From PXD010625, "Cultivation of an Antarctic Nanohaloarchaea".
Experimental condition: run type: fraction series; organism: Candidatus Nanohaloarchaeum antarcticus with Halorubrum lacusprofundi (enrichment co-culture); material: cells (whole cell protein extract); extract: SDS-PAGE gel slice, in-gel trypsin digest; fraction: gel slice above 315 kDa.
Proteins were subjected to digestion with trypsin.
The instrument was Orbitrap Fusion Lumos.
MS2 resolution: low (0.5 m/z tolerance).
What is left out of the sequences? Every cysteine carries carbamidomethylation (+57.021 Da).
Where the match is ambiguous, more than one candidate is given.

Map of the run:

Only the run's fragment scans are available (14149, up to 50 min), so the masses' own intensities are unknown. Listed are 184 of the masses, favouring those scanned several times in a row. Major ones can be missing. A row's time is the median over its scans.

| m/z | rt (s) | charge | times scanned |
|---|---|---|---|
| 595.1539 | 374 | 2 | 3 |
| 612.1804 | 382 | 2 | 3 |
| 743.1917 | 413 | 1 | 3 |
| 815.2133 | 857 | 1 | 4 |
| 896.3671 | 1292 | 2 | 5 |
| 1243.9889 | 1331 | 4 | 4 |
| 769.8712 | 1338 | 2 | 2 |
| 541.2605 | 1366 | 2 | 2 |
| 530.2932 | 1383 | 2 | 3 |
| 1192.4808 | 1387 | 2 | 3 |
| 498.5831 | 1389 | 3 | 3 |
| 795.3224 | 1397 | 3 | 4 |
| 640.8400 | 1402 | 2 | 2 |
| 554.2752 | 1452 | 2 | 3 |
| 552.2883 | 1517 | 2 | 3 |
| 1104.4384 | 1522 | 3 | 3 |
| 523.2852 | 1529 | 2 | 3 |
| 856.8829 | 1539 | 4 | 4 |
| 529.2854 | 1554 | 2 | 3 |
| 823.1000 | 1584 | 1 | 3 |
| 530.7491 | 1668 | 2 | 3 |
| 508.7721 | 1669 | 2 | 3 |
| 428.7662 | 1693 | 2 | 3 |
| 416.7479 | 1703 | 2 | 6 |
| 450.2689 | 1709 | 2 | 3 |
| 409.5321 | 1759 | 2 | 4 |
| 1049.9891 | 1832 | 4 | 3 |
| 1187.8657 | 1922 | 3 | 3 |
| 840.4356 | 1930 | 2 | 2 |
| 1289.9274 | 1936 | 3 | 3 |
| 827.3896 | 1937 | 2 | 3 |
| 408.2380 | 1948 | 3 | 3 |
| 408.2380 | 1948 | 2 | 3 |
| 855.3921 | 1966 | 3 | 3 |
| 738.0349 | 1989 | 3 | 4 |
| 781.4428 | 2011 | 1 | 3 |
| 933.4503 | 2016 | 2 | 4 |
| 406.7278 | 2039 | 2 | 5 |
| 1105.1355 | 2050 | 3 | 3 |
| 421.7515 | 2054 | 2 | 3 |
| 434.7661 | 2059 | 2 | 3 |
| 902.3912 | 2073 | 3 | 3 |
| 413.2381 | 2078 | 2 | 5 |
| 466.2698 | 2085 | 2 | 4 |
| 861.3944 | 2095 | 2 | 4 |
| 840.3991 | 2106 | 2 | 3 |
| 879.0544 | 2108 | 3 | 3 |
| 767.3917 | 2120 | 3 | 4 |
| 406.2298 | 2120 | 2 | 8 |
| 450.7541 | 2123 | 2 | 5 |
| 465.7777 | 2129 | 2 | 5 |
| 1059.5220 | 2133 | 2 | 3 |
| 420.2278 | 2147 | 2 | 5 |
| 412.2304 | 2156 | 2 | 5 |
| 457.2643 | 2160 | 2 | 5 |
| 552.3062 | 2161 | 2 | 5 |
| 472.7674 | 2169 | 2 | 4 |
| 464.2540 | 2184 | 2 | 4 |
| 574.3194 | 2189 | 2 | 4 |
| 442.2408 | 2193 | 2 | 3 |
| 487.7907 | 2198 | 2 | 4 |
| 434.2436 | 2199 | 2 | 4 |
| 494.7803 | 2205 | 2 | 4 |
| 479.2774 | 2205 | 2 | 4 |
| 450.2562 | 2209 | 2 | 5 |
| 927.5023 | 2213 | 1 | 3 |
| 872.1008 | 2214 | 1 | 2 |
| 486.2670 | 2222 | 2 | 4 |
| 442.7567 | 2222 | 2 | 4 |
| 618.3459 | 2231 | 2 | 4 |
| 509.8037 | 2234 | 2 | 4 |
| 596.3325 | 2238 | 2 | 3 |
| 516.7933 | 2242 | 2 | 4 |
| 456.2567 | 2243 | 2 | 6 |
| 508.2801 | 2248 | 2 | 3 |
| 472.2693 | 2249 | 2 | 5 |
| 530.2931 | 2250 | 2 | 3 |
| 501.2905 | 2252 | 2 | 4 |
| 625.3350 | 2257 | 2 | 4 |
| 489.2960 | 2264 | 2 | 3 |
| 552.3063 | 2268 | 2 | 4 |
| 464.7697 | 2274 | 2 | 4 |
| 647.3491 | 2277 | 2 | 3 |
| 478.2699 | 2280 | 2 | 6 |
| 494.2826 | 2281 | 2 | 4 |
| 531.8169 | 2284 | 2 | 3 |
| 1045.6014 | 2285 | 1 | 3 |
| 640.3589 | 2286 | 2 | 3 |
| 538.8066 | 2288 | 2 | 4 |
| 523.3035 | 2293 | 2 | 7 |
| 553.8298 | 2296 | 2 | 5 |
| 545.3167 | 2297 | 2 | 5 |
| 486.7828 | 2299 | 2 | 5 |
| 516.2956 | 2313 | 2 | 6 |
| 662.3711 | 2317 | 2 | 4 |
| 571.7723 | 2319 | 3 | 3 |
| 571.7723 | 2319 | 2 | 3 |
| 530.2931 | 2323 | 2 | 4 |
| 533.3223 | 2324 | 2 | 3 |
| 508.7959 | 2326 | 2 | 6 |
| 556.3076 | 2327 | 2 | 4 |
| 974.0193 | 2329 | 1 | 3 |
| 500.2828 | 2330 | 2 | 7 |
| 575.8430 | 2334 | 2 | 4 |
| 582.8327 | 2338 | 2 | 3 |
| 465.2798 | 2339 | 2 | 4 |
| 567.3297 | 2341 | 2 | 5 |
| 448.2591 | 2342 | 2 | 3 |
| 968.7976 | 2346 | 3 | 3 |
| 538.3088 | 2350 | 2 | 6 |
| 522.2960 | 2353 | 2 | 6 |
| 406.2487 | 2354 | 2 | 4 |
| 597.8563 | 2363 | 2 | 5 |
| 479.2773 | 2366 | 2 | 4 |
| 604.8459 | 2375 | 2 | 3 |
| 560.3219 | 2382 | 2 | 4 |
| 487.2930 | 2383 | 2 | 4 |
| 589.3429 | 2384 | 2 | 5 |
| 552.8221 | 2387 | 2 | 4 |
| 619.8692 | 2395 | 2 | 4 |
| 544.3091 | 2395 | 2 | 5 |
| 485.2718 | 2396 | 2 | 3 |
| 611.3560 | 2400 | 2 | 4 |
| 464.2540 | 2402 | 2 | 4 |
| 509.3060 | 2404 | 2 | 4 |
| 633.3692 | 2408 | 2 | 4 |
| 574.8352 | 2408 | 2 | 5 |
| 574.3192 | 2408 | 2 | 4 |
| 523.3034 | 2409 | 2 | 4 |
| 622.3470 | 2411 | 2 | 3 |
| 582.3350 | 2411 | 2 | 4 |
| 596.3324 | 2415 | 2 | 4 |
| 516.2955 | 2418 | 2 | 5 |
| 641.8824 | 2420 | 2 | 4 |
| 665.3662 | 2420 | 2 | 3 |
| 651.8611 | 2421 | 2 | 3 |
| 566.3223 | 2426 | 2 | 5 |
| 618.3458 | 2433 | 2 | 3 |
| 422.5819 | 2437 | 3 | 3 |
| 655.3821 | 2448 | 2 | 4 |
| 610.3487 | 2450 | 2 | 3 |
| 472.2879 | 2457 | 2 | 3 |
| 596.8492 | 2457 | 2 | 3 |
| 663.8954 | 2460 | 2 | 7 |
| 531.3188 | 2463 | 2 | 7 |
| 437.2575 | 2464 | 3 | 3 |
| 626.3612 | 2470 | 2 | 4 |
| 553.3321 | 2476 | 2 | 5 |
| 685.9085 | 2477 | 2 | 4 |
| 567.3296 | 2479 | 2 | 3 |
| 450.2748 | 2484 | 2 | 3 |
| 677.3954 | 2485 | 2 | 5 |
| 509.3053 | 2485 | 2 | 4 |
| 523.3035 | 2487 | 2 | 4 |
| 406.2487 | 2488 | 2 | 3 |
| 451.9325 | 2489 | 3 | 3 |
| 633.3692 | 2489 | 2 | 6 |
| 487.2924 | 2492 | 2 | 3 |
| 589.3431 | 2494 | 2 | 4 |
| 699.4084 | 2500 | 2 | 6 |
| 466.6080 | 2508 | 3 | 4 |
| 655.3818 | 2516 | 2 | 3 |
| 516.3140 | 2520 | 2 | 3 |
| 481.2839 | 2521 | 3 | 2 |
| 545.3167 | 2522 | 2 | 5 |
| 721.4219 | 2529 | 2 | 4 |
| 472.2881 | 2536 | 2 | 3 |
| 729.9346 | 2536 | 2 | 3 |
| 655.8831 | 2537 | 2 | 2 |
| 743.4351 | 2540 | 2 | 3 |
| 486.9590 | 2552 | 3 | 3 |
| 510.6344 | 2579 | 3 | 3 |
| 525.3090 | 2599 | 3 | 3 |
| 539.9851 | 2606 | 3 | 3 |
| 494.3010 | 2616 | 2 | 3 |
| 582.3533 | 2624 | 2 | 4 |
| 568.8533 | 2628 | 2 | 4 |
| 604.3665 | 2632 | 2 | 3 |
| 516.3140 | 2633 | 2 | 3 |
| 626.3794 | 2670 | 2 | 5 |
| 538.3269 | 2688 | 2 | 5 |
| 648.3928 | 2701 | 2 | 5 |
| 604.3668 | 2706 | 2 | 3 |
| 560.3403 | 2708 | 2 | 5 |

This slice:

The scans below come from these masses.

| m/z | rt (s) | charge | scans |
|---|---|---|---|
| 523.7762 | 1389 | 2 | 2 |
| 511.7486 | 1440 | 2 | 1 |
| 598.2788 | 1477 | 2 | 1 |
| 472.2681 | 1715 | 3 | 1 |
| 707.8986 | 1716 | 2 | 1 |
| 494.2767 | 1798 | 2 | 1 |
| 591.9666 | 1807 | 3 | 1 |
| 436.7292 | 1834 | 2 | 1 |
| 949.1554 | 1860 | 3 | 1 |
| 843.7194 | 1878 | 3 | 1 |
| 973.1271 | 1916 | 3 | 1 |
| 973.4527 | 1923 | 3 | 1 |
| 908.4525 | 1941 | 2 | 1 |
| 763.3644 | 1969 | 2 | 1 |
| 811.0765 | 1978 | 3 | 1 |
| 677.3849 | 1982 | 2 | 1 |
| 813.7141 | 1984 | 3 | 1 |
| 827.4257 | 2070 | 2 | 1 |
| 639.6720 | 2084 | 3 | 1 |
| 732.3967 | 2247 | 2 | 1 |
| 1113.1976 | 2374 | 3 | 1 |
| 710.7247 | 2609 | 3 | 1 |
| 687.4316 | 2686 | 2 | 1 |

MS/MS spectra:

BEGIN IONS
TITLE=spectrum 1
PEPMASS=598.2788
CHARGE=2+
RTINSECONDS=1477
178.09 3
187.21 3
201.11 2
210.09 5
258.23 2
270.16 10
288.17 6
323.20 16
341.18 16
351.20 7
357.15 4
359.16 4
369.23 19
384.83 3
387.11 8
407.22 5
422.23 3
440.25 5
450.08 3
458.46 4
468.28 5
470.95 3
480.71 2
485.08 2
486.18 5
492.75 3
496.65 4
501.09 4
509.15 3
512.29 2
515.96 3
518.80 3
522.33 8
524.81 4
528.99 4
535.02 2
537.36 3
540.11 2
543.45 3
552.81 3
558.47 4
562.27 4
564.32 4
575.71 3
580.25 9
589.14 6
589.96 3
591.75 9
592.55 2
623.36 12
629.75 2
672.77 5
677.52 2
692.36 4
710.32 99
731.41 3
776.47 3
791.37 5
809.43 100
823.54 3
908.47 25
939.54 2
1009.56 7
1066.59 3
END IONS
Match: EGTVVSTDMEK
Posterior probability: 99%
Peak annotations: 187.21 is b2; 258.23 is y2-H2O; 270.16 is b3-H2O; 288.17 is b3; 359.16 is a4; 369.23 is b4-H2O; 407.22 is y3; 468.28 is b5-H2O; 522.33 is y4; 623.36 is y5; 692.36 is y6-H2O; 710.32 is y6; 791.37 is y7-H2O; 809.43 is y7; 908.47 is y8; 1009.56 is y9; 1066.59 is y10

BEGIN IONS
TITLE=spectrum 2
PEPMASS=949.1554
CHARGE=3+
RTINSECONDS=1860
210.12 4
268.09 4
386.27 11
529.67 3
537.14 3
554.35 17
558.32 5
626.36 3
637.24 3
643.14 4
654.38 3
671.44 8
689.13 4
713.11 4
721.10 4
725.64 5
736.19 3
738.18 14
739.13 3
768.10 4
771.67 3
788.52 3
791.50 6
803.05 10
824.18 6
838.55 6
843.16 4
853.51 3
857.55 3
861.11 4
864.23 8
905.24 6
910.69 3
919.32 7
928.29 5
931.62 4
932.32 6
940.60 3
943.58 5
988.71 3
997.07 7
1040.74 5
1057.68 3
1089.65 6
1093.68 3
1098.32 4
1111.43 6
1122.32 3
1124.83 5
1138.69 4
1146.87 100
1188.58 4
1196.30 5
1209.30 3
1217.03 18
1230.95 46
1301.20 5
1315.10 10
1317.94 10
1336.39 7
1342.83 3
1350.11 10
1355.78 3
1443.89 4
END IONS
Match: LVAGDFEREGNLTTGIYRPSDPAPAAK
Posterior probability: 99%
Peak annotations: 386.27 is y4; 554.35 is y6; 853.51 is y9; 997.07 is b18++; 1122.32 is y21++; 1146.87 is b21++; 1188.58 is b11; 1230.95 is b23++; 1315.10 is b25++; 1342.83 is y13; 1350.11 is b26++; 1443.89 is y14

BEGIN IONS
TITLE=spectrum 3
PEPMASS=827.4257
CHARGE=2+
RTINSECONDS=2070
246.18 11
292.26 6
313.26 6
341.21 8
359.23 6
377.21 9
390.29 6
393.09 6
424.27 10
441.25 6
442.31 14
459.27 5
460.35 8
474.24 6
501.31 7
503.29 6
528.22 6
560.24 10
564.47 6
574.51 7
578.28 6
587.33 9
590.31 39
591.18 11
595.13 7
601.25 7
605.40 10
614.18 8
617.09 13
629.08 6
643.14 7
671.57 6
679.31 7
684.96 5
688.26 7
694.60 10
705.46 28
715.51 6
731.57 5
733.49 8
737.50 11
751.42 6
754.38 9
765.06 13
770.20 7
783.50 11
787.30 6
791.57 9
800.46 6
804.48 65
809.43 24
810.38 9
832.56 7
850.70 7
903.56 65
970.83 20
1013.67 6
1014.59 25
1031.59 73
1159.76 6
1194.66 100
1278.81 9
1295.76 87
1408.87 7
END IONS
Match: SGTLTYQVVDSLTNR
Posterior probability: 99%
Peak annotations: 246.18 is b3; 341.21 is b4-H2O; 359.23 is b4; 390.29 is y3; 442.31 is b5-H2O; 460.35 is b5; 503.29 is y4; 590.31 is y5; 591.18 is y5 M+1; 605.40 is b6-H2O; 705.46 is y6; 733.49 is b7-H2O; 751.42 is b7; 804.48 is y7; 832.56 is b8-H2O; 903.56 is y8; 1013.67 is y9-H2O; 1014.59 is y9-NH3; 1031.59 is y9; 1194.66 is y10; 1295.76 is y11; 1408.87 is y12

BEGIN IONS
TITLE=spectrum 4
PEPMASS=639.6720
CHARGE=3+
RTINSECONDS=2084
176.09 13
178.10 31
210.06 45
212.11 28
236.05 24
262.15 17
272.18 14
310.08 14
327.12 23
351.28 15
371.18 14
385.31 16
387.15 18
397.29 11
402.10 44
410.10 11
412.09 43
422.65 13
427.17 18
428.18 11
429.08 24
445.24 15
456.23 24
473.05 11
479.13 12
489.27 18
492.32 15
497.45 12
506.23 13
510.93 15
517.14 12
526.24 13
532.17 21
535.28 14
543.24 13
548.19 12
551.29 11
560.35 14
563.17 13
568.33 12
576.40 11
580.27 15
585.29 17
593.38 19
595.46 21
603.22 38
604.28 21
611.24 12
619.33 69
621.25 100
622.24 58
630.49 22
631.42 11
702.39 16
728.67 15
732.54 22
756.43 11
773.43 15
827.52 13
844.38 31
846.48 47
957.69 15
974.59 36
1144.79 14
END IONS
Match: NAVQAM[Oxidation]AAAVQNLYAIPR
Posterior probability: 99%
Peak annotations: 272.18 is y2; 385.31 is y3; 422.65 is b9++; 456.23 is y4 or a5; 593.38 is b12++; 619.33 is y5; 702.39 is b7; 732.54 is y6; 773.43 is b8; 844.38 is b9; 846.48 is y7; 974.59 is y8

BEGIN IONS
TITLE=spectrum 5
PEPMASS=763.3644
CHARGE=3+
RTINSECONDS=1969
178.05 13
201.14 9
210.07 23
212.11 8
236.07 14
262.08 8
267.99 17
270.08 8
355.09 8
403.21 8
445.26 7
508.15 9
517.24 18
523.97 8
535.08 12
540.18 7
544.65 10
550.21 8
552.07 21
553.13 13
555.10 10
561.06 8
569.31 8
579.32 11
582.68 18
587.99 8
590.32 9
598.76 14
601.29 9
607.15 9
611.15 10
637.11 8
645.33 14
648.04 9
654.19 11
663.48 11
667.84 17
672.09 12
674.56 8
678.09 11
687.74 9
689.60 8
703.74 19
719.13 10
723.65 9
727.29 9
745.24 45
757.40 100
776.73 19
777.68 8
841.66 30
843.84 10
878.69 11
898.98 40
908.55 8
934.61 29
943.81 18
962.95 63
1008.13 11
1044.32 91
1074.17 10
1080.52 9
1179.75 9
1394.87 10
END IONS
Match: QAYGADEFAGLRTPAESFGSGR picked at isotope +1
Posterior probability: 90%
Other contenders: Q[Deamidated]AYGADEFAGLRTPAESFGSGR, probability 10%
Deamidation and a 13C precursor both add about 1 Da.
Peak annotations, taking the likeliest candidate: 262.08 is y5++; 403.21 is b4-NH3; 582.68 is y11++; 667.84 is y13++; 703.74 is y14++; 757.40 is precursor-H2O+++; 776.73 is y15++; 841.66 is y16++; 898.98 is y17++; 934.61 is y18++; 962.95 is y19++; 1044.32 is y20++

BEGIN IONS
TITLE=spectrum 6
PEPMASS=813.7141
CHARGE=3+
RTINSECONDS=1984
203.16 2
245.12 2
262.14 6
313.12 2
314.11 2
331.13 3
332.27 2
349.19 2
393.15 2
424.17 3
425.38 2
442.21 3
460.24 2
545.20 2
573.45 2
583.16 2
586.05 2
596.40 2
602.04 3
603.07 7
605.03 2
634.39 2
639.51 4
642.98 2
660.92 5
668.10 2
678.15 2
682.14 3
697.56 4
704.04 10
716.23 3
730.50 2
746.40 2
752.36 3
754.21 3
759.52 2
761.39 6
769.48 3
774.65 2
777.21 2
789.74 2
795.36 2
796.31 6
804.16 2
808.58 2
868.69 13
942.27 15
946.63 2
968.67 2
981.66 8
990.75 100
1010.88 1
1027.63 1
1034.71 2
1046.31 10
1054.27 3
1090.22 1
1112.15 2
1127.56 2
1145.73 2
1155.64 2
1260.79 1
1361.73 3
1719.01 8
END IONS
Match: [Acetyl]-SSDQPFITDESQVVTETRDSR
Posterior probability: 99%
Peak annotations: 262.14 is y2; 442.21 is b4-H2O; 634.39 is y5; 639.51 is y11++; 660.92 is y17+++; 704.04 is y12++; 752.36 is y13-H2O++; 761.39 is y13++; 868.69 is y15++; 942.27 is y16++; 981.66 is y17-H2O++; 990.75 is y17++; 1046.31 is y18-NH3++

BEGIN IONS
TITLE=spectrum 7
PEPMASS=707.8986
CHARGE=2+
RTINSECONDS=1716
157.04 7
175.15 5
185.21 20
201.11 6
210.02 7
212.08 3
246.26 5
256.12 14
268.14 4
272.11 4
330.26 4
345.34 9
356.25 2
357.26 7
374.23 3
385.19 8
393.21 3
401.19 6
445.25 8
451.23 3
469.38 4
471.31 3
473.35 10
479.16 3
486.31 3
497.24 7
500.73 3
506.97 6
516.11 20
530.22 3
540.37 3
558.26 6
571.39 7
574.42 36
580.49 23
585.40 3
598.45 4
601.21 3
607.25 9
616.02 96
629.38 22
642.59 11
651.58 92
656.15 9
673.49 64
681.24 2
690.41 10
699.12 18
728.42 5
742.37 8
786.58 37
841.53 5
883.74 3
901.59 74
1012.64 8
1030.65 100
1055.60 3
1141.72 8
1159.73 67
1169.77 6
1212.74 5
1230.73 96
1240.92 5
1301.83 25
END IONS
Match: IAAEEDIVTKVAR
Posterior probability: 99%
Peak annotations: 175.15 is y1; 185.21 is b2; 246.26 is y2; 256.12 is b3; 345.34 is y3; 357.26 is a4; 385.19 is b4; 473.35 is y4; 486.31 is a5; 497.24 is b5-NH3; 516.11 is y9++; 574.42 is y5; 580.49 is y10++; 616.02 is y11++; 629.38 is b6; 642.59 is y12-H2O++; 651.58 is y12++; 673.49 is y6; 699.12 is precursor-H2O++; 742.37 is b7; 786.58 is y7; 841.53 is b8; 883.74 is y8-H2O; 901.59 is y8; 1012.64 is y9-H2O; 1030.65 is y9; 1159.73 is y10; 1169.77 is b11; 1230.73 is y11; 1301.83 is y12

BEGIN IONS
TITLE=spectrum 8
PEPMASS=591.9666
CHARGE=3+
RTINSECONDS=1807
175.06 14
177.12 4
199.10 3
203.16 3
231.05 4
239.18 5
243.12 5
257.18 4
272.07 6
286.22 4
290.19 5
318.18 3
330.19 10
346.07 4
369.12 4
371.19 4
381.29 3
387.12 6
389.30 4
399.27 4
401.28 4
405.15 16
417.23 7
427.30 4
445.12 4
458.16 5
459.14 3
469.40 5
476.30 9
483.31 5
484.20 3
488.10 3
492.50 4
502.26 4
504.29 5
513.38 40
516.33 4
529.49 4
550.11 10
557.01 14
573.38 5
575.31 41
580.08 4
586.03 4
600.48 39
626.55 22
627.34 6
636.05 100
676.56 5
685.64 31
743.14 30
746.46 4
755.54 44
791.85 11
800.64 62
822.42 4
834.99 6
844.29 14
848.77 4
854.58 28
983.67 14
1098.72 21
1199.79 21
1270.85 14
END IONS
Match: SSDDVATDEVELPIKR
Posterior probability: 99%
Peak annotations: 175.06 is b2 or y1; 272.07 is b3-H2O; 286.22 is y2-NH3; 290.19 is b3; 405.15 is b4; 476.30 is a5; 492.50 is y8++; 504.29 is b5; 513.38 is y4; 550.11 is y9++; 575.31 is b6; 600.48 is y10++; 626.55 is y5; 636.05 is y11++; 685.64 is y12++; 743.14 is y13++; 755.54 is y6; 800.64 is y14++ or b15++; 834.99 is y15-H2O++; 844.29 is y15++; 854.58 is y7; 983.67 is y8; 1098.72 is y9; 1199.79 is y10; 1270.85 is y11

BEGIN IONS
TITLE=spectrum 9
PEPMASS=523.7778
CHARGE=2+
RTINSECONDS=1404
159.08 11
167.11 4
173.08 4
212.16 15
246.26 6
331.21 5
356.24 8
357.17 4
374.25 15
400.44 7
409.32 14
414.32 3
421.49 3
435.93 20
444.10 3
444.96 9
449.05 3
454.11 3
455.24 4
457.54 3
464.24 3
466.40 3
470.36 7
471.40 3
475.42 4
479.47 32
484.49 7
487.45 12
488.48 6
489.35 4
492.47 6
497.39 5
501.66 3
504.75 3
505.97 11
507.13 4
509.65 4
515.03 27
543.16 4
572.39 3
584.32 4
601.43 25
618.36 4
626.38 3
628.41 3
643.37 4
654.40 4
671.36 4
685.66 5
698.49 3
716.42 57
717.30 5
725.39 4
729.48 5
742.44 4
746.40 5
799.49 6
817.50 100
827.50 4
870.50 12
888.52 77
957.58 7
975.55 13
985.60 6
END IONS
Match: ASATDNIQVK
Posterior probability: 99%
Peak annotations: 159.08 is b2; 212.16 is b3-H2O; 246.26 is y2; 331.21 is b4; 356.24 is y3-H2O; 374.25 is y3; 409.32 is y7++; 435.93 is y8-H2O++; 444.96 is y8++; 470.36 is y4-NH3; 479.47 is y9-H2O++; 487.45 is y4; 515.03 is precursor-H2O++; 543.16 is b6-NH3; 601.43 is y5; 698.49 is y6-H2O; 716.42 is y6; 717.30 is y6 M+1; 799.49 is y7-H2O; 817.50 is y7; 870.50 is y8-H2O; 888.52 is y8; 957.58 is y9-H2O; 975.55 is y9

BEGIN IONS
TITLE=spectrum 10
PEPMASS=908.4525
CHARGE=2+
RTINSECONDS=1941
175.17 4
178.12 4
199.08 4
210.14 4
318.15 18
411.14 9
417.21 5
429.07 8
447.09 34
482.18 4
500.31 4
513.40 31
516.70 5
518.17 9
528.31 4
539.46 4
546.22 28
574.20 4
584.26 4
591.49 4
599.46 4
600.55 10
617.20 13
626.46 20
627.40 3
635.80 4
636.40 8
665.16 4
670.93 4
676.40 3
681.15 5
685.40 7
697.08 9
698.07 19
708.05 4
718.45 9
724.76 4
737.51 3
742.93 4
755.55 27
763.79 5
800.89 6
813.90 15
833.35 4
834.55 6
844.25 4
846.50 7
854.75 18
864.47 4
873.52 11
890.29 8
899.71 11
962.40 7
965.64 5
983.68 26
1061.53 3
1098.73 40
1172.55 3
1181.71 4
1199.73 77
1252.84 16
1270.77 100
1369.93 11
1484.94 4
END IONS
Compared with scan 8, the neutral mass is about 42.01 Da heavier. Shared peaks include that scan's y7, y8, y9, y10, y10++, y11, y12++ and y13++. Moved by the same mass: scan 8's b4 to 447.09, b5 to 546.22, b6 to 617.20.
Match: [Acetyl]-SSDDVATDEVELPIKR
Posterior probability: 99%
Peak annotations: 175.17 is y1; 199.08 is b2-H2O; 429.07 is b4-H2O; 447.09 is b4; 513.40 is y4; 518.17 is a5; 528.31 is b5-H2O; 546.22 is b5; 600.55 is y10++; 617.20 is b6; 626.46 is y5; 627.40 is y5 M+1; 676.40 is y12-H2O++; 685.40 is y12++; 718.45 is b7; 737.51 is y6-H2O; 742.93 is y13++; 755.55 is y6; 833.35 is b8; 854.75 is y7; 899.71 is precursor-H2O++; 962.40 is b9; 965.64 is y8-H2O; 983.68 is y8; 1061.53 is b10; 1098.73 is y9; 1172.55 is b11-H2O; 1181.71 is y10-H2O; 1199.73 is y10; 1252.84 is y11-H2O; 1270.77 is y11; 1369.93 is y12; 1484.94 is y13

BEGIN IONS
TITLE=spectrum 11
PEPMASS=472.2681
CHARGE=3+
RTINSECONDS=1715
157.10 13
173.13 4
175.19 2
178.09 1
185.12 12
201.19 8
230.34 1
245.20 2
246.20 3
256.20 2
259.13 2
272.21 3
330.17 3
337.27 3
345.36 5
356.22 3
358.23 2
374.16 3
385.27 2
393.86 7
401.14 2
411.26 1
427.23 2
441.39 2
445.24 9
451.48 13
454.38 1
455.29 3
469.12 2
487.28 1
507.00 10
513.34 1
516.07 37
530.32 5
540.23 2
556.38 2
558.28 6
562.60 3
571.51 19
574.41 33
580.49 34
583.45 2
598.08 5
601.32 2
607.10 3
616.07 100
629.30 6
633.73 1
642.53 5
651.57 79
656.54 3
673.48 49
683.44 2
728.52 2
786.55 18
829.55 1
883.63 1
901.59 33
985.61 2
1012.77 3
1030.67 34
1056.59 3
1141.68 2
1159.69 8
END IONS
The same neutral mass as scan 7, in a different charge state and at about the same time. Recurring here: scan 7's y7, y8, y9, y9++, y10, y10++, y11++ and y12++.
Match: IAAEEDIVTKVAR
Posterior probability: 99%
Peak annotations: 157.10 is a2 or y1-H2O; 173.13 is y3++; 175.19 is y1; 185.12 is b2; 246.20 is y2; 256.20 is b3; 337.27 is y6++; 345.36 is y3; 385.27 is b4; 393.86 is y7++; 451.48 is y8++; 455.29 is y4-H2O; 507.00 is y9-H2O++; 516.07 is y9++; 571.51 is y10-H2O++; 574.41 is y5; 580.49 is y10++; 616.07 is y11++; 629.30 is b6; 642.53 is y12-H2O++; 651.57 is y12++; 656.54 is y6-NH3; 673.48 is y6; 786.55 is y7; 901.59 is y8; 1030.67 is y9; 1159.69 is y10

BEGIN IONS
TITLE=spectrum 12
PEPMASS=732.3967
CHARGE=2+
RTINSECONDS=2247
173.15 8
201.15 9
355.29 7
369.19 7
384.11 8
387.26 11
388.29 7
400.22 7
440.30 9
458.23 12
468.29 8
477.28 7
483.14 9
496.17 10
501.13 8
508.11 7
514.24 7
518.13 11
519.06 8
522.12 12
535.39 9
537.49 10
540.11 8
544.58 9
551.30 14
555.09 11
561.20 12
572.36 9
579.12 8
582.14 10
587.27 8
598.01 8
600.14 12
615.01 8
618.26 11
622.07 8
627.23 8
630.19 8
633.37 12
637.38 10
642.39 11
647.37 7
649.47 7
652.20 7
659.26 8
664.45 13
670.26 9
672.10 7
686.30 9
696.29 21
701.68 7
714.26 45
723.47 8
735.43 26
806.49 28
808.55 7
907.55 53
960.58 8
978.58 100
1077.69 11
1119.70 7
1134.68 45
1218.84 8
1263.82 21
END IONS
Match: SIEGVATAALYAAAR
Posterior probability: 99%
Peak annotations: 173.15 is a2; 201.15 is b2; 369.19 is b4-H2O; 387.26 is b4; 388.29 is y4; 458.23 is a5; 468.29 is b5-H2O; 551.30 is y5; 647.37 is y6-NH3; 664.45 is y6; 723.47 is precursor-H2O++; 735.43 is y7; 806.49 is y8; 907.55 is y9; 960.58 is y10-H2O; 978.58 is y10; 1077.69 is y11; 1119.70 is a12; 1134.68 is y12; 1218.84 is b13; 1263.82 is y13

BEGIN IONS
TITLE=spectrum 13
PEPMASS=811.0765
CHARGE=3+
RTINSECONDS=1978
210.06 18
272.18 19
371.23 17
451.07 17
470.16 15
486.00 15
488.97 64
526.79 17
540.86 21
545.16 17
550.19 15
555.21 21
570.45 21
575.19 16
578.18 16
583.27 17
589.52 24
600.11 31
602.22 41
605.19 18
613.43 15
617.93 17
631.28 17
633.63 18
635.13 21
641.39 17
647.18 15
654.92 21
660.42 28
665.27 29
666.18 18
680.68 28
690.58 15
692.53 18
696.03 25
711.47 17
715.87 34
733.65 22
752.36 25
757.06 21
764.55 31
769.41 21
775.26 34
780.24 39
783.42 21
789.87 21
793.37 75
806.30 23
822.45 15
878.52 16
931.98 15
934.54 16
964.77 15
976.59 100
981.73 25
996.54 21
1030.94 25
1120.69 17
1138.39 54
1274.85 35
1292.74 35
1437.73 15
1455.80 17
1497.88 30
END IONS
Match: GVDVVVDHIGEATYPDSLKSMAK
Posterior probability: 99%
Peak annotations: 272.18 is b3; 371.23 is b4; 470.16 is b5; 488.97 is y9++; 570.45 is y10++; 647.18 is b13++; 654.92 is y18+++; 660.42 is y6-NH3 or b19-H2O+++; 764.55 is y7; 806.30 is y15++; 931.98 is y17++; 934.54 is b9 or b18++; 976.59 is y9; 981.73 is y18++; 1030.94 is y19++; 1120.69 is b11; 1138.39 is y21++; 1292.74 is b13; 1455.80 is b14; 1497.88 is y14

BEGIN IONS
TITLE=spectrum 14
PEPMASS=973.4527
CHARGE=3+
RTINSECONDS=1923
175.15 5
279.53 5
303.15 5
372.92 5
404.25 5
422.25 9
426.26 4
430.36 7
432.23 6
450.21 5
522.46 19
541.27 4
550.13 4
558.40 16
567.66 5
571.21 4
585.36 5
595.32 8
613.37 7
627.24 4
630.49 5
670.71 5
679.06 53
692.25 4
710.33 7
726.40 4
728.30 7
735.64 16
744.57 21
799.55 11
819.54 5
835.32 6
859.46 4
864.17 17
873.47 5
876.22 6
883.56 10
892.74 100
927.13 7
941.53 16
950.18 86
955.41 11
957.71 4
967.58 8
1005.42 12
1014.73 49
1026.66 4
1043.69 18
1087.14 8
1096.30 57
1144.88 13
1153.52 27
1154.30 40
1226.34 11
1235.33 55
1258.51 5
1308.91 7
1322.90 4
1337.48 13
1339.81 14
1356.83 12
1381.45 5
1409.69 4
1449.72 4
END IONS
Match: TGSGFYDYEN[Deamidated]GGAEIPTDAIDADVRKR
Posterior probability: 95%
Peak annotations: 175.15 is y1; 372.92 is y6++; 422.25 is a5; 430.36 is y7++; 432.23 is b5-H2O; 450.21 is b5; 522.46 is y9++; 558.40 is y4; 585.36 is a6; 595.32 is b6-H2O; 613.37 is b6; 630.49 is y11++; 679.06 is y12++; 710.33 is b7-H2O; 728.30 is b7; 735.64 is y13++; 744.57 is y6; 859.46 is y7; 864.17 is y16++; 873.47 is b8-H2O; 883.56 is y17-H2O++; 892.74 is y17++; 950.18 is y18++; 967.58 is precursor-H2O+++; 1014.73 is y19++; 1026.66 is y9-NH3; 1043.69 is y9; 1087.14 is y20-H2O++; 1096.30 is y20++; 1144.88 is y21-H2O++; 1153.52 is y21++; 1226.34 is y22-H2O++; 1235.33 is y22++; 1337.48 is y24++; 1339.81 is y12-NH3; 1356.83 is y12; 1449.72 is b14

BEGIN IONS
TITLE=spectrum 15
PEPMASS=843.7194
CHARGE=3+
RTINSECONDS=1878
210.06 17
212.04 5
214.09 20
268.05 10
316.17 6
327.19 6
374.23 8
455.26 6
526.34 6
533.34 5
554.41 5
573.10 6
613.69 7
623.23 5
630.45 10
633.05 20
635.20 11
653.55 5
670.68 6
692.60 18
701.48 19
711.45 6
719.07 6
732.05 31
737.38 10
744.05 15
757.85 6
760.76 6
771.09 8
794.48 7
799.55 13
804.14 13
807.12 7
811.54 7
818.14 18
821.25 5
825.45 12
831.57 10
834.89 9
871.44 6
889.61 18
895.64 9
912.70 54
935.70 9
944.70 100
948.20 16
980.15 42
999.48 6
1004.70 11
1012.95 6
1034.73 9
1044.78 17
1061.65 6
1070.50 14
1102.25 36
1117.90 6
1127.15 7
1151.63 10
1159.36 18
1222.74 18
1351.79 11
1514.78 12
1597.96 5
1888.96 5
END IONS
Match: VNLDEAPEM[Oxidation]YEAFDAREEGVTK
Posterior probability: 99%
Peak annotations: 214.09 is b2; 327.19 is b3; 533.34 is y5; 554.41 is b5-NH3; 711.45 is a7; 757.85 is y13++; 821.25 is b14++; 831.57 is y14++; 871.44 is y8-H2O; 889.61 is y8; 935.70 is y16-H2O++; 944.70 is y16++; 980.15 is y17++; 1004.70 is y9; 1044.78 is y18++; 1102.25 is y19++; 1151.63 is y10; 1222.74 is y11; 1351.79 is y12; 1514.78 is y13

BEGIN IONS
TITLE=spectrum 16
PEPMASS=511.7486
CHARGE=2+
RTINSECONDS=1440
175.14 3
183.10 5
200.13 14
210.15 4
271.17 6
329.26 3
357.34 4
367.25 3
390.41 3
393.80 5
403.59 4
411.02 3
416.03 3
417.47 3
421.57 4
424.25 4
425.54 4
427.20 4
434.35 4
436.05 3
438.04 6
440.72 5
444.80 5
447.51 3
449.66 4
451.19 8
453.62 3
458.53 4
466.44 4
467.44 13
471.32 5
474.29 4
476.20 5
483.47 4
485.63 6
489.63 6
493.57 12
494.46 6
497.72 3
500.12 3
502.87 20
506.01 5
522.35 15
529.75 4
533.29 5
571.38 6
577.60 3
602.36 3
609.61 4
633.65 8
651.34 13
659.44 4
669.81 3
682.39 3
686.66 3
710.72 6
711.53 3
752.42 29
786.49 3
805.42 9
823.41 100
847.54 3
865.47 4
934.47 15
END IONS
Match: AQATEAFER
Posterior probability: 99%
Peak annotations: 175.14 is y1; 183.10 is b2-NH3; 200.13 is b2; 271.17 is b3; 451.19 is y3; 467.44 is y8-H2O++; 502.87 is precursor-H2O++; 522.35 is y4; 651.34 is y5; 752.42 is y6; 805.42 is y7-H2O; 823.41 is y7; 934.47 is y8-NH3

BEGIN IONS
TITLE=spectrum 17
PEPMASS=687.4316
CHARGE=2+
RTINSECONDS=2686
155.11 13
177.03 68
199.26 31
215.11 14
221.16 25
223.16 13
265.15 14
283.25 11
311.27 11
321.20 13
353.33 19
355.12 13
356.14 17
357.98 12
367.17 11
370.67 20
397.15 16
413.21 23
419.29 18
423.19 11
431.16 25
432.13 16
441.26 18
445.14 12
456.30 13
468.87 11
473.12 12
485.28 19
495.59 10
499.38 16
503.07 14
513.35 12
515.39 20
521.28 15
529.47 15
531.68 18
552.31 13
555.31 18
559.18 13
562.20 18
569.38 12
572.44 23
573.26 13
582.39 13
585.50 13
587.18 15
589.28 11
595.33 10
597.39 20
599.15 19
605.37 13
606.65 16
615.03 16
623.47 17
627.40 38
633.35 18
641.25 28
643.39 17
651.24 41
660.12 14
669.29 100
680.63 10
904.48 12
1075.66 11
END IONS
Match: no reliable match

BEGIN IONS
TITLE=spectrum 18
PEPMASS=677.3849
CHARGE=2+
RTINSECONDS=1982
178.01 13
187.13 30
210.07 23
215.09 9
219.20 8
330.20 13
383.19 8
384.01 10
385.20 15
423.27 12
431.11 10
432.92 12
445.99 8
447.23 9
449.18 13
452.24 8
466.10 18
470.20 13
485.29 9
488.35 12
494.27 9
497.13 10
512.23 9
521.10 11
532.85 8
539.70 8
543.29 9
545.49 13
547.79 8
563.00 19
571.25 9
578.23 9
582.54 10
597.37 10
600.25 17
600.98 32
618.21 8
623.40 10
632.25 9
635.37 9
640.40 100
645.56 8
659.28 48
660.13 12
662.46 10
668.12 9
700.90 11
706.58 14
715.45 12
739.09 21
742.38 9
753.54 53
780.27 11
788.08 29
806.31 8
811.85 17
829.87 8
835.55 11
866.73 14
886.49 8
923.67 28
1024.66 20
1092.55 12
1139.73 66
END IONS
Match: TIDTGILPPEVAK
Posterior probability: 98%
Peak annotations: 187.13 is a2; 215.09 is b2; 330.20 is b3; 488.35 is b5; 543.29 is y5; 623.40 is y6-NH3; 640.40 is y6; 753.54 is y7; 866.73 is y8; 923.67 is y9; 1024.66 is y10; 1139.73 is y11

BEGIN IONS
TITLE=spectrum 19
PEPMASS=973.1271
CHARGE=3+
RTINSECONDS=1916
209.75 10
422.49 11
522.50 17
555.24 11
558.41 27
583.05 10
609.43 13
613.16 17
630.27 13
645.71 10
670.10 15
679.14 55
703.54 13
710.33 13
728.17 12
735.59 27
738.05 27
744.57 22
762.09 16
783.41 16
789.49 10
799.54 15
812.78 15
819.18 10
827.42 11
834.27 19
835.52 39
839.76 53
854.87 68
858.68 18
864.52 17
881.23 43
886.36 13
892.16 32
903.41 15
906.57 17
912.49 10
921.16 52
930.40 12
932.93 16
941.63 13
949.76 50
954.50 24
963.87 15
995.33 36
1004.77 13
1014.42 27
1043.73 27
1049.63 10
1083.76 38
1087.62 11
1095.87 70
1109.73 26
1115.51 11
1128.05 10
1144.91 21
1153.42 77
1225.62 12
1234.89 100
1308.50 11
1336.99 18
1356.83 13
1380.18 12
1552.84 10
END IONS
Relative to scan 14, this peptide measures about 0.98 Da lighter. The peaks in common include that scan's y12++, y13++, y18++, y19++, y20++, y21++, y22++ and y24++.
Match: TGSGFYDYENGGAEIPTDAIDADVRKR
Posterior probability: 99%
Peak annotations: 522.50 is y9++; 558.41 is y4; 613.16 is b6; 679.14 is y12++; 710.33 is b7-H2O; 735.59 is y13++; 744.57 is y6; 835.52 is y15++; 949.76 is y18++; 1014.42 is y19++; 1043.73 is y9; 1087.62 is b21++; 1095.87 is y20++; 1153.42 is y21++; 1234.89 is y22++; 1308.50 is y23++ or b25++; 1336.99 is y24++; 1356.83 is y12; 1380.18 is y25++

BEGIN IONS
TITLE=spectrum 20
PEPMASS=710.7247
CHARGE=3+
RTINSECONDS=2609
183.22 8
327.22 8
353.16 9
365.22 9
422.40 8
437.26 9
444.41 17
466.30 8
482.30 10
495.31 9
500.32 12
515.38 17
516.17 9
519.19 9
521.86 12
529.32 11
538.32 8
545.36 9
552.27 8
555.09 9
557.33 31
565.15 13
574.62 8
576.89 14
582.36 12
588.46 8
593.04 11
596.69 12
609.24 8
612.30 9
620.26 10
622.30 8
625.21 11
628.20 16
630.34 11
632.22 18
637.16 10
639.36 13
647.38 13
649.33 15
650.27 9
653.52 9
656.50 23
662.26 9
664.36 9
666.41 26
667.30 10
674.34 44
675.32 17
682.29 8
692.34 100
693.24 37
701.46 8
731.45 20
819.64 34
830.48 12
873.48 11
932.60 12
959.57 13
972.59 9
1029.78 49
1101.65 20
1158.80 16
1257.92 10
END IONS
Match: AAPAYGGGEVVEPLYVLIVGR
Posterior probability: 90%
Peak annotations: 437.26 is b10++; 444.41 is y4; 557.33 is y5; 588.46 is b7; 656.50 is y6 or b14++; 819.64 is y7; 873.48 is b10; 932.60 is y8; 972.59 is b11; 1029.78 is y9; 1101.65 is b12; 1158.80 is y10; 1257.92 is y11

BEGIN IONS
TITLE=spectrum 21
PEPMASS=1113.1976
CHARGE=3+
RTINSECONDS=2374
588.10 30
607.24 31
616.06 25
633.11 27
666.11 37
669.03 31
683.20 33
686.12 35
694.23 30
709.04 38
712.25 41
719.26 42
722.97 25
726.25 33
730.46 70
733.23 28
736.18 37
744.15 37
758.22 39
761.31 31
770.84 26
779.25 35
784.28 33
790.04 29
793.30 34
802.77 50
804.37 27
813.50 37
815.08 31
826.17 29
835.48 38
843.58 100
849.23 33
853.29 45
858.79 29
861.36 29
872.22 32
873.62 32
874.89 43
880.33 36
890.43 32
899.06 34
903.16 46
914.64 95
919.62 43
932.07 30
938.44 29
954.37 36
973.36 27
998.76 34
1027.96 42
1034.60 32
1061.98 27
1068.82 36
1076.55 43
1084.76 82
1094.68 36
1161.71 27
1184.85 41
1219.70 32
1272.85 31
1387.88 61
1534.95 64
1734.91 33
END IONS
Match: TGTGSEGDNAGSGAGIDGVTVFDSTGLAIQDVAAAR
Posterior probability: 90%
Peak annotations: 730.46 is y7; 802.77 is b19++; 843.58 is y8; 853.29 is b20++; 890.43 is b10; 914.64 is y9; 1034.60 is b12; 1084.76 is y11; 1219.70 is b15; 1272.85 is y13; 1387.88 is y14; 1534.95 is y15; 1734.91 is y17

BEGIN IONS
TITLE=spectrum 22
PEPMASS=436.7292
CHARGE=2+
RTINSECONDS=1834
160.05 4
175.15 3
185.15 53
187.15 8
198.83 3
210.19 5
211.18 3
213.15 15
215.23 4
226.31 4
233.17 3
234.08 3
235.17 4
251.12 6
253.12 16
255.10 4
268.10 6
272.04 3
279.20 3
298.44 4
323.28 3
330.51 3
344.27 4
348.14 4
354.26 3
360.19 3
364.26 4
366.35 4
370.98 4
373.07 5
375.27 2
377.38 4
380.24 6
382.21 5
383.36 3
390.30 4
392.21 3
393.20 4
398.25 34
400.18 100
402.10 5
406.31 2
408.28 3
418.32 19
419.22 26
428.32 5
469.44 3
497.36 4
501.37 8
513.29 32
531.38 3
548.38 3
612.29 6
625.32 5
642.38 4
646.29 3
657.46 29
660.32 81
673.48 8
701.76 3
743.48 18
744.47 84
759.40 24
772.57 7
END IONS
Match: LVFIHDE
Posterior probability: 45%
Peak annotations: 185.15 is a2; 213.15 is b2; 360.19 is b3; 382.21 is y3-H2O; 400.18 is y3; 513.29 is y4; 642.38 is y5-H2O; 660.32 is y5; 759.40 is y6

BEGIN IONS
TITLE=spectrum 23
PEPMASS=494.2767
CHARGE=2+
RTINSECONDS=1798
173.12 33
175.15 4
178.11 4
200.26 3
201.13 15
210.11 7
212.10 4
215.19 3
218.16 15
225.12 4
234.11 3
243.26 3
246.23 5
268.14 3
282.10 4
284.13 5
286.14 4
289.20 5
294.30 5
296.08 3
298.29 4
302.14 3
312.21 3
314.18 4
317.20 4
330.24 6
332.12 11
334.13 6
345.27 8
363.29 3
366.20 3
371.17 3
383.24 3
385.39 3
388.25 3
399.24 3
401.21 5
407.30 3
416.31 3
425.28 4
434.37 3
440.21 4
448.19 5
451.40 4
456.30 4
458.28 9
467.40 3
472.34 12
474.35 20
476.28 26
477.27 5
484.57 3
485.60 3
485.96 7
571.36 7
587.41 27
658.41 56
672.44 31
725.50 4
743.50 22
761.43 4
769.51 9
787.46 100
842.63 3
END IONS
Match: SLEALEVAR
Posterior probability: 99%
Peak annotations: 173.12 is a2; 175.15 is y1; 201.13 is b2; 246.23 is y2; 302.14 is a3; 312.21 is b3-H2O; 330.24 is b3; 345.27 is y3; 383.24 is b4-H2O; 401.21 is b4; 456.30 is y4-H2O; 474.35 is y4; 587.41 is y5; 658.41 is y6; 769.51 is y7-H2O; 787.46 is y7

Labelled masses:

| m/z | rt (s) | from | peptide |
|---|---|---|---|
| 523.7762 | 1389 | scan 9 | ASATDNIQVK |
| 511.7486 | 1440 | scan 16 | AQATEAFER |
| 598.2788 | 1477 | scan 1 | EGTVVSTDMEK |
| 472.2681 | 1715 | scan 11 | IAAEEDIVTKVAR |
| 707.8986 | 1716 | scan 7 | IAAEEDIVTKVAR |
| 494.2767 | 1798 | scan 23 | SLEALEVAR |
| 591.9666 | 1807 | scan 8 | SSDDVATDEVELPIKR |
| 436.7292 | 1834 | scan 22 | LVFIHDE (only a guess) |
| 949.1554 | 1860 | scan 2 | LVAGDFEREGNLTTGIYRPSDPAPAAK |
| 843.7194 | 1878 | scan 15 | VNLDEAPEM[Oxidation]YEAFDAREEGVTK |
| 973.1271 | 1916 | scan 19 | TGSGFYDYENGGAEIPTDAIDADVRKR |
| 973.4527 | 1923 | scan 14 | TGSGFYDYEN[Deamidated]GGAEIPTDAIDADVRKR |
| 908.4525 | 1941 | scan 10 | [Acetyl]-SSDDVATDEVELPIKR |
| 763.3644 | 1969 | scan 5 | QAYGADEFAGLRTPAESFGSGR picked at isotope +1 |
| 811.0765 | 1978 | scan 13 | GVDVVVDHIGEATYPDSLKSMAK |
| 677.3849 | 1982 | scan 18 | TIDTGILPPEVAK |
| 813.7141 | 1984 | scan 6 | [Acetyl]-SSDQPFITDESQVVTETRDSR |
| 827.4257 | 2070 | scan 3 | SGTLTYQVVDSLTNR |
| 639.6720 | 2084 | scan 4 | NAVQAM[Oxidation]AAAVQNLYAIPR |
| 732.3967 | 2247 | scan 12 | SIEGVATAALYAAAR |
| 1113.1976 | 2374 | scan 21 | TGTGSEGDNAGSGAGIDGVTVFDSTGLAIQDVAAAR |
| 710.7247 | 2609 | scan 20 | AAPAYGGGEVVEPLYVLIVGR |
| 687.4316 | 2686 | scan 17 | unlabelled |